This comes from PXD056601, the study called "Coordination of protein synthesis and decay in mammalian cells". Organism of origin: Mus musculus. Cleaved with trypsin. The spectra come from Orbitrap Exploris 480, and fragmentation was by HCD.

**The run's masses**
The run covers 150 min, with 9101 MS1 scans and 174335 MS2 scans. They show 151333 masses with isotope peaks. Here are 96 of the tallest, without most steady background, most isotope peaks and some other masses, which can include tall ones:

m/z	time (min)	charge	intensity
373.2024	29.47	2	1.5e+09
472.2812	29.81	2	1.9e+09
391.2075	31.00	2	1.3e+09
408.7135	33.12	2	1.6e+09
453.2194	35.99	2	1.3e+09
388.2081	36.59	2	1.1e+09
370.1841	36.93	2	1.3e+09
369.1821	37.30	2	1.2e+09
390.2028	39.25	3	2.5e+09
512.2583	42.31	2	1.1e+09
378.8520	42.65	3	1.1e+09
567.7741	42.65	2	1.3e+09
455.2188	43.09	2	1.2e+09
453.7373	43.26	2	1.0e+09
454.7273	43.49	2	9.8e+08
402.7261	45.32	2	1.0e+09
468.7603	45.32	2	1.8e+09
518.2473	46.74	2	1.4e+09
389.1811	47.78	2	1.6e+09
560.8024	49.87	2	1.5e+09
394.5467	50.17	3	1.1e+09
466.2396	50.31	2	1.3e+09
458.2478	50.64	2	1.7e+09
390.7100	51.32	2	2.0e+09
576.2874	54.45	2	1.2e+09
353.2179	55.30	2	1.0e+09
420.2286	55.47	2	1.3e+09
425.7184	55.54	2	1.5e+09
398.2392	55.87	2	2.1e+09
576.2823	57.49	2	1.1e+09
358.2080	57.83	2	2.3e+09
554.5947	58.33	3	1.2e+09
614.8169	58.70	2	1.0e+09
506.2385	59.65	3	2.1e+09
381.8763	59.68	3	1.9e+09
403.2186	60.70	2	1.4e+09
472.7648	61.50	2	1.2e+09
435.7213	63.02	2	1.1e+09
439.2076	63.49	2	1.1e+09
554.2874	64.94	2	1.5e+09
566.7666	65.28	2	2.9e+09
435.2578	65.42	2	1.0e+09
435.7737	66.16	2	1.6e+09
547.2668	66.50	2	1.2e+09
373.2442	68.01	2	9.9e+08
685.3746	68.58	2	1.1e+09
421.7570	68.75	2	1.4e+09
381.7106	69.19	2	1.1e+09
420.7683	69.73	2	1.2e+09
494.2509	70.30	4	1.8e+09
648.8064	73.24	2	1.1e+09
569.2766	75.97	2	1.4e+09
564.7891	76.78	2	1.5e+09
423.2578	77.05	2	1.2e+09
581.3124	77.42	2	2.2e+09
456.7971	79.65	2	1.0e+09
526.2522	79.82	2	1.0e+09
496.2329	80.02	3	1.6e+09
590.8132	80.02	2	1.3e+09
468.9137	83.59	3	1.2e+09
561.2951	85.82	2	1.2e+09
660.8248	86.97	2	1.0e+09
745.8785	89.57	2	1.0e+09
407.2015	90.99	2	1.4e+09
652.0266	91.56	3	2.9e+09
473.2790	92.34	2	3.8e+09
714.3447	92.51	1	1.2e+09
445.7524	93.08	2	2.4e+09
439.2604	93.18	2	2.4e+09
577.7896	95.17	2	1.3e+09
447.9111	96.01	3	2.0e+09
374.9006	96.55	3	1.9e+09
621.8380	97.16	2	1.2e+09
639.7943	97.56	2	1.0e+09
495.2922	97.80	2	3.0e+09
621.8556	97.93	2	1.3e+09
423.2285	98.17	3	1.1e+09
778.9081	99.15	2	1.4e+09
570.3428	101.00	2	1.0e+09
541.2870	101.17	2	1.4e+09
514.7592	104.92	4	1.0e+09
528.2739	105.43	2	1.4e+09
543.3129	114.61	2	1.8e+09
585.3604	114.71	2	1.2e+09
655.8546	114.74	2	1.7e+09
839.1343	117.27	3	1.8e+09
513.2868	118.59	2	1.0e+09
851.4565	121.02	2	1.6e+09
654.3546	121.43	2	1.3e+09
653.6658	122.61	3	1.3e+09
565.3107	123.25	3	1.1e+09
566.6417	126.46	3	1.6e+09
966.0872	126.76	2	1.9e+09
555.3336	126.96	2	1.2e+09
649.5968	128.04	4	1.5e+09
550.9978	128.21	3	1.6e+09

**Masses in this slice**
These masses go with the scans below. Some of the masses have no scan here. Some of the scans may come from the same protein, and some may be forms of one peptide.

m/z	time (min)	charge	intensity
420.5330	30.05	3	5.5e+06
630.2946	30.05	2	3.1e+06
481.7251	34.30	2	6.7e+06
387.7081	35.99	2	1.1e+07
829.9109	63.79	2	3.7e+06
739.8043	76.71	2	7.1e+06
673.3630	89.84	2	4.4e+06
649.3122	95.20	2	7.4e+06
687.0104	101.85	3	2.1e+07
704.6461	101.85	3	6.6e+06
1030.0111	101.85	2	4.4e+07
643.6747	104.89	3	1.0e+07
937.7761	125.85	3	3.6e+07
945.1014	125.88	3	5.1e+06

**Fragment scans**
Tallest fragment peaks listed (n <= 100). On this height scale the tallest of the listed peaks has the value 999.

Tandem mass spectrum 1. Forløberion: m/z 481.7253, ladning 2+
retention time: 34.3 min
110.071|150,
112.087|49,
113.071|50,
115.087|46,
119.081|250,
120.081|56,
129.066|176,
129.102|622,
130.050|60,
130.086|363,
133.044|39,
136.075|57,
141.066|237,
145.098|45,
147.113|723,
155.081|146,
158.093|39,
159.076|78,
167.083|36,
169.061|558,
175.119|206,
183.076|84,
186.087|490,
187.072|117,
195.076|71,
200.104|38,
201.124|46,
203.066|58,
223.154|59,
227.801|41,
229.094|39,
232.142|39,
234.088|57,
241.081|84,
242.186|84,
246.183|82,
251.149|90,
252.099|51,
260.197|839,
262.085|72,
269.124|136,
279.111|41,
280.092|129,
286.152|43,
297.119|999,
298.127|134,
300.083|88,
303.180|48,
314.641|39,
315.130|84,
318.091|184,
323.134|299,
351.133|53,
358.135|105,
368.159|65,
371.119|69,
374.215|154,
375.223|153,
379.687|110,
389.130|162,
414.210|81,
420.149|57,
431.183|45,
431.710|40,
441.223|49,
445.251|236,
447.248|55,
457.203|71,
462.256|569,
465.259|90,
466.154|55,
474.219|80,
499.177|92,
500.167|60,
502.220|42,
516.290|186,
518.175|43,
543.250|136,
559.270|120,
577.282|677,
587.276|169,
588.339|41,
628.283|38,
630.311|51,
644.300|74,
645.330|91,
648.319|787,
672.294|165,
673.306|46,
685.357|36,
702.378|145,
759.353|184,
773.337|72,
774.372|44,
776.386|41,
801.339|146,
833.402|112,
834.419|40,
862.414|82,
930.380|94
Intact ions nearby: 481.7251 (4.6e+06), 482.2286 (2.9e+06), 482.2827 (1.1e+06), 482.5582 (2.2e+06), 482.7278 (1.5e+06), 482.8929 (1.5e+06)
Interpretation: EGQADSDLK, high, 99%
Protein: Probable ATP-dependent RNA helicase DDX27 (Ddx27, Q921N6)
Peak labels: 129.102 -> y1-18 | 130.086 -> y1-17 | 147.113 -> y1 | 158.093 -> internal GQ-28 | 159.076 -> a2 | 169.061 -> b2-18 | 186.087 -> internal GQ | 187.072 -> b2 | 200.104 -> internal QA | 203.066 -> internal DS | 242.186 -> y2-18 | 260.197 -> y2 | 297.119 -> b3-18 | 300.083 -> internal DSD-18 | 315.130 -> b3 | 318.091 -> internal DSD | 368.159 -> b4-18 | 375.223 -> y3 | 379.687 -> y7-18(2+) | 389.130 -> internal ADSD | 462.256 -> y4 | 559.270 -> y5-18 | 577.282 -> y5 | 630.311 -> y6-18 | 648.319 -> y6 | 759.353 -> y7-17 | 833.402 -> y8

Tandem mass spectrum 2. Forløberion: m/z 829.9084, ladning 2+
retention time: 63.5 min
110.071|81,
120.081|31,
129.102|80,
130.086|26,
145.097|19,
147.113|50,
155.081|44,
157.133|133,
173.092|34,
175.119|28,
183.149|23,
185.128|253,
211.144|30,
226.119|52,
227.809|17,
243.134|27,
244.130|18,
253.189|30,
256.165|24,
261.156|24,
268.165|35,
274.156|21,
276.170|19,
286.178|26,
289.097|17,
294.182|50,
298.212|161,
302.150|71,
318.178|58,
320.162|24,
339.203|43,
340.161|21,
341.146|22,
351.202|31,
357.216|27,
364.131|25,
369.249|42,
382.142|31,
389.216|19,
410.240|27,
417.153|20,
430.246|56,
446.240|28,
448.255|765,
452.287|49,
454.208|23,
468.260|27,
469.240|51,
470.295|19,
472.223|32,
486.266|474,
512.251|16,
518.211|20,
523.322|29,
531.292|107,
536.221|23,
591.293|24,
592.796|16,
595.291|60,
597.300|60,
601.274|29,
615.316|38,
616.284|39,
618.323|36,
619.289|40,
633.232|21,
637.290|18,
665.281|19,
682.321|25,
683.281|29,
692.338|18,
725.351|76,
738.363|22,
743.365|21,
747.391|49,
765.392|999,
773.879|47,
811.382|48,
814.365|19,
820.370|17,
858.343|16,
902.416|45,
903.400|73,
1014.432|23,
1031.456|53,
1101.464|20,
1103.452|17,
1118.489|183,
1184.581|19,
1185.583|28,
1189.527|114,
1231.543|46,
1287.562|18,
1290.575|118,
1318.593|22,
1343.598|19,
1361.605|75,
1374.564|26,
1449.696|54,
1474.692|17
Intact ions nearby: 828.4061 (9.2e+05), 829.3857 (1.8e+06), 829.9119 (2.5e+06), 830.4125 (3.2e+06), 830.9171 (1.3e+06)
Interpretation: ALLATASQC(+57.02)QQ(+0.98)PAGNK, fairly high, 85%; else ALLATASQC(+57.02)Q(+0.98)QPAGNK, very low, 15%
Positional isomers that this scan does not fully resolve.
Protein: Adenylyl cyclase-associated protein 1 (Cap1, P40124)
Peak labels for the first candidate: 129.102 -> y1-18 | 130.086 -> y1-17 | 147.113 -> y1 | 157.133 -> a2 | 185.128 -> b2 | 226.119 -> internal PAG | 244.130 -> y2-17 | 261.156 -> y2 | 268.165 -> internal LAT-18 | 286.178 -> internal LAT | 298.212 -> b3 | 318.178 -> y3 | 340.161 -> internal PAGN | 357.216 -> internal LATA | 369.249 -> b4 | 389.216 -> y4 | 417.153 -> internal QC(+57.02)Q | 452.287 -> b5-18 | 469.240 -> y5-17 | 470.295 -> b5 | 486.266 -> y5 | 523.322 -> b6-18 | 615.316 -> y6 | 743.365 -> y7 | 903.400 -> y8 | 1014.432 -> y9-17 | 1031.456 -> y9 | 1101.464 -> y10-17 | 1118.489 -> y10 | 1189.527 -> y11 | 1290.575 -> y12 | 1343.598 -> y13-18 | 1361.605 -> y13 | 1474.692 -> y14

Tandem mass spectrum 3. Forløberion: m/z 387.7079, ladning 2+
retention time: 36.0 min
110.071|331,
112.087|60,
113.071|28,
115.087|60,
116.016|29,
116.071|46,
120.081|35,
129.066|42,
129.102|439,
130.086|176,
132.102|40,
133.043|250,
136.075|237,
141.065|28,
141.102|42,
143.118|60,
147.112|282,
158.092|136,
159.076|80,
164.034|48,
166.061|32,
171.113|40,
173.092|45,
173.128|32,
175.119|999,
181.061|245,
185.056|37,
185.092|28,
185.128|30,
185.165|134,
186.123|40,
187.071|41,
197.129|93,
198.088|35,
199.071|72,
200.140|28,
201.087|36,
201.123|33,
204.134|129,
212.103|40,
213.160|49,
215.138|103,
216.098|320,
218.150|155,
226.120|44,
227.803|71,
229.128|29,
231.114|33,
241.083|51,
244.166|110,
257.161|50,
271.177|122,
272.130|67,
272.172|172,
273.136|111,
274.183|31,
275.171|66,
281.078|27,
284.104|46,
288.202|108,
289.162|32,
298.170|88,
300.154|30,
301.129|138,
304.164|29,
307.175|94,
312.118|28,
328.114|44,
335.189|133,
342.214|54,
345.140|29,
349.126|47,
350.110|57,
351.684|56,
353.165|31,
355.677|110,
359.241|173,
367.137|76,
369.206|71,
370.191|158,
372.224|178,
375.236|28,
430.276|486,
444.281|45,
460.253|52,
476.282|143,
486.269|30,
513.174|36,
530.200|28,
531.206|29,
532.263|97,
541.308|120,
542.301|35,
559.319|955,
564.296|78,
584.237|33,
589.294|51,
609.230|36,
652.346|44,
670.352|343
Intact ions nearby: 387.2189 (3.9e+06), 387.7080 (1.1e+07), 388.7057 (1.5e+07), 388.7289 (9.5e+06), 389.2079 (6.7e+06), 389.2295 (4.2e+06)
Interpretation: SQEAALR, medium, 80%; else another sequence or form, very low, 20%
Protein: Probable ATP-dependent RNA helicase DDX27 (Ddx27, Q921N6), if the peptide is right
Peak labels: 112.087 -> immonium R-17 | 158.092 -> y1-17 | 175.119 -> y1 | 198.088 -> b2-18 | 199.071 -> b2-17 | 216.098 -> b2 | 271.177 -> y2-17 | 288.202 -> y2 | 328.114 -> b3-17 | 335.189 -> y6-18(2+) | 342.214 -> y3-17 | 345.140 -> b3 | 359.241 -> y3 | 430.276 -> y4 | 541.308 -> y5-18 | 559.319 -> y5 | 670.352 -> y6-17

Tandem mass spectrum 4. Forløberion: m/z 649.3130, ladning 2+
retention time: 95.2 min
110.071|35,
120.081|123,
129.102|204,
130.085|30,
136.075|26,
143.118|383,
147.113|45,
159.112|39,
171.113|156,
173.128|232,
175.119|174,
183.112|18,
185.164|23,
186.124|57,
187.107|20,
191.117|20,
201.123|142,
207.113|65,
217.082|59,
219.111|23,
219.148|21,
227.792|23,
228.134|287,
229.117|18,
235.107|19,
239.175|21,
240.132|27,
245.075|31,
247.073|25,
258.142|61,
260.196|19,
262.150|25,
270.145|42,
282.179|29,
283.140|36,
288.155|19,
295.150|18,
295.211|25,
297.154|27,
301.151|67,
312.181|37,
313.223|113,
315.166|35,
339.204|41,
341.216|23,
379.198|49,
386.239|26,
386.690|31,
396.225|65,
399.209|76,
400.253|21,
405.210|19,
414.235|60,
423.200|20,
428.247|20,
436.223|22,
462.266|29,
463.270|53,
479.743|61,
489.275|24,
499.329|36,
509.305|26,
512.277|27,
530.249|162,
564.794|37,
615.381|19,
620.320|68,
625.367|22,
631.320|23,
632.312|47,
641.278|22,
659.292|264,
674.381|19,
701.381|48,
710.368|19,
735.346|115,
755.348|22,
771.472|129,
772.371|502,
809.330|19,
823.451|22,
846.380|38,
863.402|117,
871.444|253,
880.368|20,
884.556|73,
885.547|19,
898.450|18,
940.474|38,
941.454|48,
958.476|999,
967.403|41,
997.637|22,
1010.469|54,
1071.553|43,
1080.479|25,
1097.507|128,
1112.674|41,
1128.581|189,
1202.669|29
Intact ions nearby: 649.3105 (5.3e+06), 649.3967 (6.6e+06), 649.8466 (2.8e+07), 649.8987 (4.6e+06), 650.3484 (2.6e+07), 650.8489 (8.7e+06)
Interpretation: SLSFQDMNLSR, high, 99%
Protein: Probable ATP-dependent RNA helicase DDX27 (Ddx27, Q921N6)
Peak labels: 120.081 -> immonium F | 173.128 -> a2 | 175.119 -> y1 | 183.112 -> b2-18 | 201.123 -> b2 | 262.150 -> y2 | 270.145 -> b3-18 | 288.155 -> b3 | 423.200 -> y7-18(2+) | 489.275 -> y4 | 620.320 -> y5 | 735.346 -> y6 | 846.380 -> y7-17 | 863.402 -> y7 | 1010.469 -> y8 | 1080.479 -> y9-17 | 1097.507 -> y9

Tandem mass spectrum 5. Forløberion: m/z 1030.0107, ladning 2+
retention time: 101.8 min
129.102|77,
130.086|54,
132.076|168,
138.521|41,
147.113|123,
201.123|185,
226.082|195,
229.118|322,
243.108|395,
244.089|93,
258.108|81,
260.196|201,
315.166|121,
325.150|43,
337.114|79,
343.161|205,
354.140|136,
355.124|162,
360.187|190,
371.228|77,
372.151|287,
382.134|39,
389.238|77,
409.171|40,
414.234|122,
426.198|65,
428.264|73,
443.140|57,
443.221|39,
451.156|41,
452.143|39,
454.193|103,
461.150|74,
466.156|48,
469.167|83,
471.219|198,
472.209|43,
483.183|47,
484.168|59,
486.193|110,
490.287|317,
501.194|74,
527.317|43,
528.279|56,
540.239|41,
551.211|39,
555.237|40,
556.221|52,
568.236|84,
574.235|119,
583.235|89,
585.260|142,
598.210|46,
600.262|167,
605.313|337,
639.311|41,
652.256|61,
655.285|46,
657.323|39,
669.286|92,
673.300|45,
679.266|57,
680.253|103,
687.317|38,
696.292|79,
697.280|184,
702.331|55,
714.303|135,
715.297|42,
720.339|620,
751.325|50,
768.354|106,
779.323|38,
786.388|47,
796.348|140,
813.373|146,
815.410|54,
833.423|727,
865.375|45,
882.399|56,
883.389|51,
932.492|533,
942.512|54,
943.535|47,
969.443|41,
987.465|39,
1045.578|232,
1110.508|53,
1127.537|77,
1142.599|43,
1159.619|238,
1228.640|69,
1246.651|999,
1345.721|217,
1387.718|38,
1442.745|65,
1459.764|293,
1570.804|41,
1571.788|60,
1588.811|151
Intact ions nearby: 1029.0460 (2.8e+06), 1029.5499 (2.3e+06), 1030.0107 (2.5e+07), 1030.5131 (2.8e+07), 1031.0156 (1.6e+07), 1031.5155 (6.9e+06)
Interpretation: VENQENVSNLVIDDTELK, high, 99%
Protein: Adenylyl cyclase-associated protein 1 (Cap1, P40124)
Peak labels: 129.102 -> y1-18 | 130.086 -> y1-17 | 147.113 -> y1 | 201.123 -> a2 | 229.118 -> b2 | 243.108 -> internal NQ | 258.108 -> internal QE | 260.196 -> y2 | 315.166 -> a3 | 325.150 -> b3-18 | 343.161 -> b3 | 354.140 -> internal ENQ-18 | 371.228 -> y3-18 | 372.151 -> internal ENQ | 389.238 -> y3 | 414.234 -> internal VSNL | 443.221 -> a4 | 454.193 -> b4-17 | 461.150 -> internal DDTE | 471.219 -> b4 | 486.193 -> internal NQEN | 490.287 -> y4 | 501.194 -> internal ENQE | 583.235 -> b5-17 | 600.262 -> b5 | 605.313 -> y5 | 696.292 -> b6-18 | 697.280 -> b6-17 | 702.331 -> y6-18 | 714.303 -> b6 | 720.339 -> y6 | 786.388 -> y14-17(2+) | 796.348 -> b7-17 | 813.373 -> b7 | 815.410 -> y7-18 | 833.423 -> y7 | 882.399 -> b8-18 | 932.492 -> y8 | 1045.578 -> y9 | 1110.508 -> b10-17 | 1127.537 -> b10 | 1142.599 -> y10-17 | 1159.619 -> y10 | 1228.640 -> y11-18 | 1246.651 -> y11 | 1345.721 -> y12 | 1442.745 -> y13-17 | 1459.764 -> y13 | 1570.804 -> y14-18 | 1571.788 -> y14-17 | 1588.811 -> y14

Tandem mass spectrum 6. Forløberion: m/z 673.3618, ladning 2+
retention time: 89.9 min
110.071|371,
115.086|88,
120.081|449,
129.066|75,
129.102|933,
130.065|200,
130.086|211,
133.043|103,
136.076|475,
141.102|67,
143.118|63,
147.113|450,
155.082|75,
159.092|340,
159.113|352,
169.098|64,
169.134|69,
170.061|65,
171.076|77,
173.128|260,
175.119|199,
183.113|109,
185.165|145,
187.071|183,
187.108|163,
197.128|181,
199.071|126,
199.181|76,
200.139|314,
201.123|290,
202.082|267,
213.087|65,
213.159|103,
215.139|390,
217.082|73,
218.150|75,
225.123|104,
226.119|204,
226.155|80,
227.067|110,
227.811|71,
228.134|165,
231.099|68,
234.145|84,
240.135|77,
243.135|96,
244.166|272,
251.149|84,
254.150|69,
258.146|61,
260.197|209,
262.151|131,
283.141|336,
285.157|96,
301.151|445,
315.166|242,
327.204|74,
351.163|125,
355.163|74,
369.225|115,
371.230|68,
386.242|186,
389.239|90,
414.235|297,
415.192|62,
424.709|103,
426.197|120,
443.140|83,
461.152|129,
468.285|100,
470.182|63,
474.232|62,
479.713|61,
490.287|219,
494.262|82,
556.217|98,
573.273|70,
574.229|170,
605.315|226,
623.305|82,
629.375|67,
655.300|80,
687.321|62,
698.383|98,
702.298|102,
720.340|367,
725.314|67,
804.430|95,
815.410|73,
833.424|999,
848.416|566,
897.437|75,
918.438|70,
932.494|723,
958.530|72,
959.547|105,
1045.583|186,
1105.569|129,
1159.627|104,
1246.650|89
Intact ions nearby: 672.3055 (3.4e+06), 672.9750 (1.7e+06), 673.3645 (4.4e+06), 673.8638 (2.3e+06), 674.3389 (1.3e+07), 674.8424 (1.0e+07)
Relative to scan 5, the neutral mass is about 713.30 Da lighter. The peaks in common include scan 5's y4, y5, y6, y7, y8, y9, y10 and y11. Moved by the same mass: scan 5's b10 to 414.235 (b4 here).
Interpretation: VSNLVIDDTELK, high, 99%
Protein: Adenylyl cyclase-associated protein 1 (Cap1, P40124)
Peak labels: 129.102 -> y1-18 | 130.086 -> y1-17 | 147.113 -> y1 | 159.113 -> a2 | 169.098 -> b2-18 | 187.108 -> b2 | 260.197 -> y2 | 283.141 -> b3-18 | 301.151 -> b3 | 315.166 -> internal SNL | 327.204 -> internal NLV | 371.230 -> y3-18 | 386.242 -> a4 | 389.239 -> y3 | 414.235 -> b4 | 461.152 -> internal DDTE | 490.287 -> y4 | 605.315 -> y5 | 720.340 -> y6 | 815.410 -> y7-18 | 833.424 -> y7 | 932.494 -> y8 | 1045.583 -> y9 | 1159.627 -> y10 | 1246.650 -> y11

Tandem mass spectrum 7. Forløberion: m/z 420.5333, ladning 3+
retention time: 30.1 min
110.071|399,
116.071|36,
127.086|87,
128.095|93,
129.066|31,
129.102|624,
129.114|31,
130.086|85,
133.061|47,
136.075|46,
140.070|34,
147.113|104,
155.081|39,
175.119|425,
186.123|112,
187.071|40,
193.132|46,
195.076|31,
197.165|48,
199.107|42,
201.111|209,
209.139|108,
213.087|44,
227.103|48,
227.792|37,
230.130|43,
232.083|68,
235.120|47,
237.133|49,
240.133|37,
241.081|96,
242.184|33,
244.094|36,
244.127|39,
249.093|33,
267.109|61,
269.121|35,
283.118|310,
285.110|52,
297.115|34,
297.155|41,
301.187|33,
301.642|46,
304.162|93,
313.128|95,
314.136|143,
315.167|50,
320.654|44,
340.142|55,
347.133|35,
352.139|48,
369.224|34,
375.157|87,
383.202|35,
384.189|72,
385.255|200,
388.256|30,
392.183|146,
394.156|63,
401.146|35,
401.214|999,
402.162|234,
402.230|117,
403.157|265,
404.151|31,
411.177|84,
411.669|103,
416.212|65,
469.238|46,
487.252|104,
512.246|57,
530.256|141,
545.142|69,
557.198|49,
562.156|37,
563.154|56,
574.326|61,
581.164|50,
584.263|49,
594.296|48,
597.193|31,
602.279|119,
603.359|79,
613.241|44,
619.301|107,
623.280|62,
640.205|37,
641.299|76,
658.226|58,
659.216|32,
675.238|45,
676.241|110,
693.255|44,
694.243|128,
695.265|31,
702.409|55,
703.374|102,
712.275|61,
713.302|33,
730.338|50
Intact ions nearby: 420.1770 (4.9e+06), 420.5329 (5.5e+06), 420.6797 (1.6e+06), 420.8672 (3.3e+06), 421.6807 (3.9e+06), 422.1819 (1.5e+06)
Interpretation: GKETADQEPER, high, 99%
Protein: Probable ATP-dependent RNA helicase DDX27 (Ddx27, Q921N6)
Peak labels: 129.114 -> immonium R | 175.119 -> y1 | 186.123 -> b2 | 201.111 -> y3(2+) | 235.120 -> b5-18(2+) | 244.127 -> b5(2+) | 297.155 -> b3-18 | 301.642 -> b6(2+) | 304.162 -> y2 | 315.167 -> b3 | 320.654 -> y5-18(2+) | 383.202 -> y3-18 | 384.189 -> y3-17 | 401.214 -> y3 | 416.212 -> b4 | 469.238 -> b5-18 | 487.252 -> b5 | 512.246 -> y4-18 | 530.256 -> y4 | 584.263 -> b6-18 | 602.279 -> b6 | 713.302 -> b7-17 | 730.338 -> b7

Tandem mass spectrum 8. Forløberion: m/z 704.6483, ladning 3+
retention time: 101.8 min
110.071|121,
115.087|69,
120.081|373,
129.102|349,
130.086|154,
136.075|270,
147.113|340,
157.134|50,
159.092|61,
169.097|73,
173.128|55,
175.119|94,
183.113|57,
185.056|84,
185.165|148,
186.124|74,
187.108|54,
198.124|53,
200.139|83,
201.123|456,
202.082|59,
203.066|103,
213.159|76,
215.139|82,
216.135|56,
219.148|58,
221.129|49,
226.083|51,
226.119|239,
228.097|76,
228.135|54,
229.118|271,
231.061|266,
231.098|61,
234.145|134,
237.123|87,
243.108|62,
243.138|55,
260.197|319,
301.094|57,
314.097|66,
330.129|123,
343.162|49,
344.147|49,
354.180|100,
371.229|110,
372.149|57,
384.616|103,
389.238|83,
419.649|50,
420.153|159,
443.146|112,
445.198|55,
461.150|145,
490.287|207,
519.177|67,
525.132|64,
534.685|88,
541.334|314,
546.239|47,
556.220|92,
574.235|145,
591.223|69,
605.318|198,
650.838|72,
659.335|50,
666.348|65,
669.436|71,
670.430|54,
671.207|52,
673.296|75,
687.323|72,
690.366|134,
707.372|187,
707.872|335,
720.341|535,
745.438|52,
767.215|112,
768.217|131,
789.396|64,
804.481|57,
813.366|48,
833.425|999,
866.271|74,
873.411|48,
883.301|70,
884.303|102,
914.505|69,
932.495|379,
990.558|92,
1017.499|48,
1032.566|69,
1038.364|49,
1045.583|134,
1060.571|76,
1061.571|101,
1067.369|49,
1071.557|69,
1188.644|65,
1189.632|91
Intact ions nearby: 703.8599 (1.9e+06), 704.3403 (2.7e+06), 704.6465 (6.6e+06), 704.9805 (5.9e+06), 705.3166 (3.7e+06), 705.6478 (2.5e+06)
Compared with scan 5, this peptide measures about 52.92 Da heavier. The peaks in common include scan 5's y2, y3, y4, y5, y6, y7, y8 and y9. Shifted by that mass: that scan's b6 to 767.215.
Interpretation: VENQENVSNLVIDDTELK + an iron(III) ion in place of three protons (+52.911 Da) (site open), fairly high, 90%
Protein: Adenylyl cyclase-associated protein 1 (Cap1, P40124)
Peak labels: 129.102 -> y1-18 | 130.086 -> y1-17 | 147.113 -> y1 | 201.123 -> a2 | 229.118 -> b2 | 260.197 -> y2 | 343.162 -> b3 | 344.147 -> internal IDD | 371.229 -> y3-18 | 372.149 -> internal ENQ | 389.238 -> y3 | 461.150 -> internal DDTE | 490.287 -> y4 | 605.318 -> y5 | 720.341 -> y6 | 767.215 -> b6 | 833.425 -> y7 | 932.495 -> y8 | 1045.583 -> y9 | 1067.369 -> b9

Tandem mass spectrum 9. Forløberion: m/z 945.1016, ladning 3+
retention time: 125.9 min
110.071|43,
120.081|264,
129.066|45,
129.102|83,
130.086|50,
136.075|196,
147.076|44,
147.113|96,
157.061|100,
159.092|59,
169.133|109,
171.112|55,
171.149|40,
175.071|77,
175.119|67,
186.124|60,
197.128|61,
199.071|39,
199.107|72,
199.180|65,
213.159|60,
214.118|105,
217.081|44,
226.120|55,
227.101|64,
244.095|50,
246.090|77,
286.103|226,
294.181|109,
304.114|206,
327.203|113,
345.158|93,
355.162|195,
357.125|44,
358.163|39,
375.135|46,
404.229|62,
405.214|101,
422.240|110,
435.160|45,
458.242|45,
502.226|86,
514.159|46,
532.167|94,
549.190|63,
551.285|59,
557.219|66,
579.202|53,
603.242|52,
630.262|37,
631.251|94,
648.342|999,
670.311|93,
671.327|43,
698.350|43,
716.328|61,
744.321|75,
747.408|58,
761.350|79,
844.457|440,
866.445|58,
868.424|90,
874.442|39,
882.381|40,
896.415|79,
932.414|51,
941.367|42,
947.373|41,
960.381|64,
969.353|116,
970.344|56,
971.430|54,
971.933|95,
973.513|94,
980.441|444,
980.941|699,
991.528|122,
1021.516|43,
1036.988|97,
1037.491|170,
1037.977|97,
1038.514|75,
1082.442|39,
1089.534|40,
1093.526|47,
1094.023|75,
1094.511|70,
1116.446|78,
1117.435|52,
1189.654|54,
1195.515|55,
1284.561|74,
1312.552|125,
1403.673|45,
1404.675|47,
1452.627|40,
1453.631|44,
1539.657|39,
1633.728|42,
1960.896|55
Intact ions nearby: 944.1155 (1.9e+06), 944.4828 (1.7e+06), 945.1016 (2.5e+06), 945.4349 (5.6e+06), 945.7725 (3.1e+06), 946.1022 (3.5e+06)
Interpretation: SSEMNVLIPTEGGDFNEFPVPEQFK with a sodium ion in place of a proton (+21.982 Da) (unlocalised), fairly high, 90%
Protein: Adenylyl cyclase-associated protein 1 (Cap1, P40124)
Peak labels: 120.081 -> immonium F | 129.102 -> y1-18 | 130.086 -> y1-17 | 147.076 -> a2 | 147.113 -> y1 | 157.061 -> b2-18 | 169.133 -> internal PV-28 | 171.112 -> internal PT-28 | 175.071 -> b2 | 186.124 -> internal NV-28 | 197.128 -> internal PV | 199.071 -> internal SE-18 | 199.107 -> internal PT | 213.159 -> internal VL | 214.118 -> internal NV | 217.081 -> internal SE | 227.101 -> internal PE | 244.095 -> internal EGG | 246.090 -> internal MN | 286.103 -> b3-18 | 294.181 -> y2 | 304.114 -> b3 | 327.203 -> internal NVL | 345.158 -> internal MNV | 355.162 -> internal PEQ | 357.125 -> internal EMN-18 | 375.135 -> internal EMN | 404.229 -> y3-18 | 405.214 -> y3-17 | 422.240 -> y3 | 435.160 -> b4 | 458.242 -> internal MNVL | 532.167 -> b5-17 | 549.190 -> b5 | 551.285 -> y4 | 557.219 -> internal PTEGGD | 630.262 -> b6-18 | 631.251 -> b6-17 | 648.342 -> y5 | 698.350 -> internal PVPEQF | 744.321 -> b7-17 | 747.408 -> y6 | 761.350 -> b7 | 844.457 -> y7 | 874.442 -> b8 | 971.430 -> y17-18(2+) | 971.933 -> y17-17(2+) | 973.513 -> y8-18 | 980.441 -> y17(2+) | 980.941 -> y17(2+) 13C | 991.528 -> y8 | 1036.988 -> y18(2+) | 1037.491 -> y18(2+) 13C | 1093.526 -> y19(2+) | 1094.023 -> y19(2+) 13C | 1403.673 -> y11 | 1404.675 -> y11 13C

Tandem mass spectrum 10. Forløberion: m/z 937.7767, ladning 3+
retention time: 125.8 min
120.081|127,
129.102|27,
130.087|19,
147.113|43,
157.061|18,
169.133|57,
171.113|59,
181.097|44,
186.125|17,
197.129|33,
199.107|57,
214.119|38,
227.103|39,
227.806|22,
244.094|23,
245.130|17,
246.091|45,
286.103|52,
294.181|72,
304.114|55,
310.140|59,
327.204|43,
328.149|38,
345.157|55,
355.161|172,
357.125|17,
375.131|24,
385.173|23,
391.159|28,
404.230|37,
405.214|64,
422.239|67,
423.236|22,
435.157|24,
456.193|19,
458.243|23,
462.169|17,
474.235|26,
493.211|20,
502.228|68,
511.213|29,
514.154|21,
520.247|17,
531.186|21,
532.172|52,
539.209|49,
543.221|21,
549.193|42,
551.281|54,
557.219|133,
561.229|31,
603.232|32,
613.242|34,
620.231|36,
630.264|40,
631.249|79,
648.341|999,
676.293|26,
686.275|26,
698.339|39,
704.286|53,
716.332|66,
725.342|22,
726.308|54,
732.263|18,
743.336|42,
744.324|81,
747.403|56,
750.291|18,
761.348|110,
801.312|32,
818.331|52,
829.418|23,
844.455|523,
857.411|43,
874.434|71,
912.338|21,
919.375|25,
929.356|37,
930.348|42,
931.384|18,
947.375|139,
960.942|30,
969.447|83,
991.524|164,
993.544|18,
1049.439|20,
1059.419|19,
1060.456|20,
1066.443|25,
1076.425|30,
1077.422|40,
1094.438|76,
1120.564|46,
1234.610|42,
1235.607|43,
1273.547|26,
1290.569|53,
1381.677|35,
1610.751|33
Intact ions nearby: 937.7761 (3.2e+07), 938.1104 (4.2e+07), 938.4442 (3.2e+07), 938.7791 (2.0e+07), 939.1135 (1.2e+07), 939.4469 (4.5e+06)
Against scan 9, the neutral mass is about 21.97 Da lighter. Shared peaks include that scan's y1, y2, y3, y4, y5, y6, y7 and y8. Moved by the same mass, divided by the ion's charge: that scan's y11 to 1381.677, y17(2+) to 969.447.
Interpretation: SSEMNVLIPTEGGDFNEFPVPEQFK, high, 99%
Protein: Adenylyl cyclase-associated protein 1 (Cap1, P40124)
Peak labels: 120.081 -> immonium F | 129.102 -> y1-18 | 130.087 -> y1-17 | 147.113 -> y1 | 157.061 -> b2-18 | 169.133 -> internal PV-28 | 171.113 -> internal PT-28 | 181.097 -> internal PT-18 | 186.125 -> internal NV-28 | 197.129 -> internal PV | 199.107 -> internal PT | 214.119 -> internal NV | 227.103 -> internal PE | 244.094 -> internal NE | 245.130 -> internal FP | 246.091 -> internal MN | 286.103 -> b3-18 | 294.181 -> y2 | 304.114 -> b3 | 310.140 -> internal PTE-18 | 327.204 -> internal NVL | 328.149 -> internal PTE | 345.157 -> internal MNV | 355.161 -> internal PEQ | 357.125 -> internal EMN-18 | 375.131 -> internal EMN | 385.173 -> internal PTEG | 391.159 -> internal FNE | 404.230 -> y3-18 | 405.214 -> y3-17 | 422.239 -> y3 | 435.157 -> b4 | 458.243 -> internal MNVL | 502.228 -> internal PEQF | 531.186 -> b5-18 | 532.172 -> b5-17 | 549.193 -> b5 | 551.281 -> y4 | 557.219 -> internal PTEGGD | 648.341 -> y5 | 743.336 -> b7-18 | 744.324 -> b7-17 | 747.403 -> y6 | 761.348 -> b7 | 844.455 -> y7 | 857.411 -> b8-17 | 874.434 -> b8 | 960.942 -> y17-17(2+) | 969.447 -> y17(2+) | 991.524 -> y8 | 1120.564 -> y9 | 1234.610 -> y10 | 1235.607 -> y10 13C | 1381.677 -> y11 | 1610.751 -> y14

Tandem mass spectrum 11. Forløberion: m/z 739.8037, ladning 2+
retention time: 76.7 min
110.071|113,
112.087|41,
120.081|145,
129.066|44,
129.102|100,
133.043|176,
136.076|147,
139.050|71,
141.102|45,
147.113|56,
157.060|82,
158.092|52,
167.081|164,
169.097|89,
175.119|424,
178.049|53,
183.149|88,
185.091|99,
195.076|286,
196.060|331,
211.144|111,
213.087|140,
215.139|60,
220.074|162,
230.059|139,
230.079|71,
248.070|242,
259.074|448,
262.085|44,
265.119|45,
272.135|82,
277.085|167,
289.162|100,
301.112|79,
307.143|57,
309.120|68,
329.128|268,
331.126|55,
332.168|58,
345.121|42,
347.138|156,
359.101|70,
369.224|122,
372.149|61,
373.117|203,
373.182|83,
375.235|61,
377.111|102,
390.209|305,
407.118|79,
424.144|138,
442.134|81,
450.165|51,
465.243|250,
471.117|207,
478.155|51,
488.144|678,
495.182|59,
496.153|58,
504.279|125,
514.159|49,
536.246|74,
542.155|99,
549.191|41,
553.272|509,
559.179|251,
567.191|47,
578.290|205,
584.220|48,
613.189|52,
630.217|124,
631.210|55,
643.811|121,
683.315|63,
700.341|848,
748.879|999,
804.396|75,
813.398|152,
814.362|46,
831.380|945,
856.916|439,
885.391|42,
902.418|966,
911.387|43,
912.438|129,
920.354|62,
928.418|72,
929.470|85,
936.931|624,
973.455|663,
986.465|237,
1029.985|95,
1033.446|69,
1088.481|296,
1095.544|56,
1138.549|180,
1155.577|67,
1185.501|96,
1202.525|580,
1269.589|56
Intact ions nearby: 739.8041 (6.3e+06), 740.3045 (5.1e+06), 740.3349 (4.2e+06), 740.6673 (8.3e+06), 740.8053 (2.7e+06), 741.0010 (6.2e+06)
Interpretation: EM(+15.99)NDAAMFYTNR, high, 99%
Protein: Adenylyl cyclase-associated protein 1 (Cap1, P40124)
Peak labels: 112.087 -> immonium R-17 | 120.081 -> immonium F | 136.076 -> immonium Y | 158.092 -> y1-17 | 175.119 -> y1 | 213.087 -> b2-64 | 259.074 -> b2-18 | 262.085 -> internal M(+15.99)N | 265.119 -> internal YT | 272.135 -> y2-17 | 277.085 -> b2 | 289.162 -> y2 | 301.112 -> internal NDA | 372.149 -> internal NDAA | 373.117 -> b3-18 | 373.182 -> y3-17 | 377.111 -> internal M(+15.99)ND | 390.209 -> y3 | 488.144 -> b4-18 | 536.246 -> y4-17 | 553.272 -> y4 | 559.179 -> b5-18 | 630.217 -> b6-18 | 683.315 -> y5-17 | 700.341 -> y5 | 814.362 -> y6-17 | 831.380 -> y6 | 885.391 -> y7-17 | 902.418 -> y7 | 973.455 -> y8 | 1088.481 -> y9 | 1185.501 -> y10-17 | 1202.525 -> y10
Likely co-fragmented peptide: C(+57.02)SVC(+57.02)SEPIMPEPGRDETVR, charge 3, m/z 740.33; its peaks: 248.070 -> b2 | 347.138 -> b3 | 375.235 -> y3 | 504.279 -> y4 | 1155.577 -> y10

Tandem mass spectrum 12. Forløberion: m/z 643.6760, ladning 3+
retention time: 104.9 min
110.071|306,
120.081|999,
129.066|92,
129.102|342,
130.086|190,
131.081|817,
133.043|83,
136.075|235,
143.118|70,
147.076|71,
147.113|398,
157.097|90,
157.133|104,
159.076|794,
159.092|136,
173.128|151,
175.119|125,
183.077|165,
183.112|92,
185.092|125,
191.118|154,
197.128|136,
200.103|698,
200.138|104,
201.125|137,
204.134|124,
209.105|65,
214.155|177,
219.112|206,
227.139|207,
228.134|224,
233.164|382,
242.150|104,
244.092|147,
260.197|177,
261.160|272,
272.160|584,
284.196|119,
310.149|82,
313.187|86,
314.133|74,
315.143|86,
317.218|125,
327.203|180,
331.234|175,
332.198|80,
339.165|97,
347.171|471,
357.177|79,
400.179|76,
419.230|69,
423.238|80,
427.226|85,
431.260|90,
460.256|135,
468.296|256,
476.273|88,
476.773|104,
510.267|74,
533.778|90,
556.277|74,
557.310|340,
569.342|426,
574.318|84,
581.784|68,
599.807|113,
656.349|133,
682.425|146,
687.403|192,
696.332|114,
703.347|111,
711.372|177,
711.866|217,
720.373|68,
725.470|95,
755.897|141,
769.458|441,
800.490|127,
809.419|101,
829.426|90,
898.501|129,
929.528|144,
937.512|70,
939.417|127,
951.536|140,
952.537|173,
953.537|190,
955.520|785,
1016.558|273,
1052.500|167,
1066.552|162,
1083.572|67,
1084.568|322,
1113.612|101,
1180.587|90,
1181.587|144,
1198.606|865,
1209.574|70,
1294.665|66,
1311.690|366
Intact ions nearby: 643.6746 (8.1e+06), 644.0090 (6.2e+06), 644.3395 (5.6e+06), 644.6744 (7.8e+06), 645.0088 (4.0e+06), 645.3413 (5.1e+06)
Interpretation: SALFAQINQ(+0.98)GESITHALK, medium, 70%; else SALFAQIN(+0.98)QGESITHALK, very low, 25%
Positional isomers that this scan does not fully resolve.
Protein: Adenylyl cyclase-associated protein 1 (Cap1, P40124)
Peak labels for the first candidate: 110.071 -> immonium H | 120.081 -> immonium F | 129.102 -> y1-18 | 130.086 -> y1-17 | 131.081 -> a2 | 147.113 -> y1 | 159.076 -> b2 | 173.128 -> internal SI-28 | 183.112 -> internal SI-18 | 191.118 -> internal FA-28 | 200.103 -> internal AQ | 200.138 -> internal IN-28 | 201.125 -> internal SI | 209.105 -> internal HA | 214.155 -> internal QI-28 | 219.112 -> internal FA | 228.134 -> internal IN | 233.164 -> internal LF-28 | 242.150 -> internal QI | 244.092 -> internal NQ(+0.98) | 260.197 -> y2 | 261.160 -> internal LF | 272.160 -> b3 | 310.149 -> internal THA | 313.187 -> internal AQI | 331.234 -> y3 | 332.198 -> internal ALF | 347.171 -> internal FAQ | 357.177 -> internal INQ(+0.98) | 419.230 -> b4 | 423.238 -> internal ITHA | 460.256 -> internal LFAQ | 468.296 -> y4 | 533.778 -> y10-18(2+) | 569.342 -> y5 | 599.807 -> y11(2+) | 656.349 -> y12(2+) | 682.425 -> y6 | 711.372 -> y13-18(2+) | 711.866 -> y13-17(2+) | 720.373 -> y13(2+) | 755.897 -> y14(2+) | 769.458 -> y7 | 829.426 -> y15(2+) | 898.501 -> y8 | 937.512 -> y9-18 | 955.520 -> y9 | 1066.552 -> y10-18 | 1084.568 -> y10 | 1180.587 -> y11-18 | 1181.587 -> y11-17 | 1198.606 -> y11 | 1294.665 -> y12-17 | 1311.690 -> y12

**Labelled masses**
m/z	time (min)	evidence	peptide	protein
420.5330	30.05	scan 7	GKETADQEPER	Ddx27
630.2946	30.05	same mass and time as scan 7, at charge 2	GKETADQEPER	Ddx27
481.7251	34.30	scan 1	EGQADSDLK	Ddx27
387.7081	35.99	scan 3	SQEAALR (uncertain)	Ddx27, if the peptide is right
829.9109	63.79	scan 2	ALLATASQC(+57.02)QQ(+0.98)PAGNK (site uncertain)	Cap1
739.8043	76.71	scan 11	EM(+15.99)NDAAMFYTNR	Cap1
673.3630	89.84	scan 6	VSNLVIDDTELK	Cap1
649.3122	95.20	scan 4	SLSFQDMNLSR	Ddx27
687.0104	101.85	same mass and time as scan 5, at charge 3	VENQENVSNLVIDDTELK	Cap1
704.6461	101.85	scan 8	VENQENVSNLVIDDTELK + an iron(III) ion in place of three protons (+52.911 Da) (site open)	Cap1
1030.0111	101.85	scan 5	VENQENVSNLVIDDTELK	Cap1
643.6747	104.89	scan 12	SALFAQINQ(+0.98)GESITHALK (site uncertain)	Cap1
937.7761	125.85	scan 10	SSEMNVLIPTEGGDFNEFPVPEQFK	Cap1
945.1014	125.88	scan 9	SSEMNVLIPTEGGDFNEFPVPEQFK and a sodium ion in place of a proton (+21.982 Da), position not fixed by the fragments	Cap1

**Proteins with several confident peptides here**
- Scans 1, 4 and 7: 3 peptides of Probable ATP-dependent RNA helicase DDX27 (Ddx27, Q921N6). These scans cover residues 113-121, 183-193 and 606-616 of its 760 residues. Scan 3 may belong here too.
- Scans 2, 5, 6, 8, 9, 10, 11 and 12: 6 peptides of Adenylyl cyclase-associated protein 1 (Cap1, P40124). These scans cover residues 84-99, 155-166, 254-271, 330-347 and 433-457 of its 474 residues.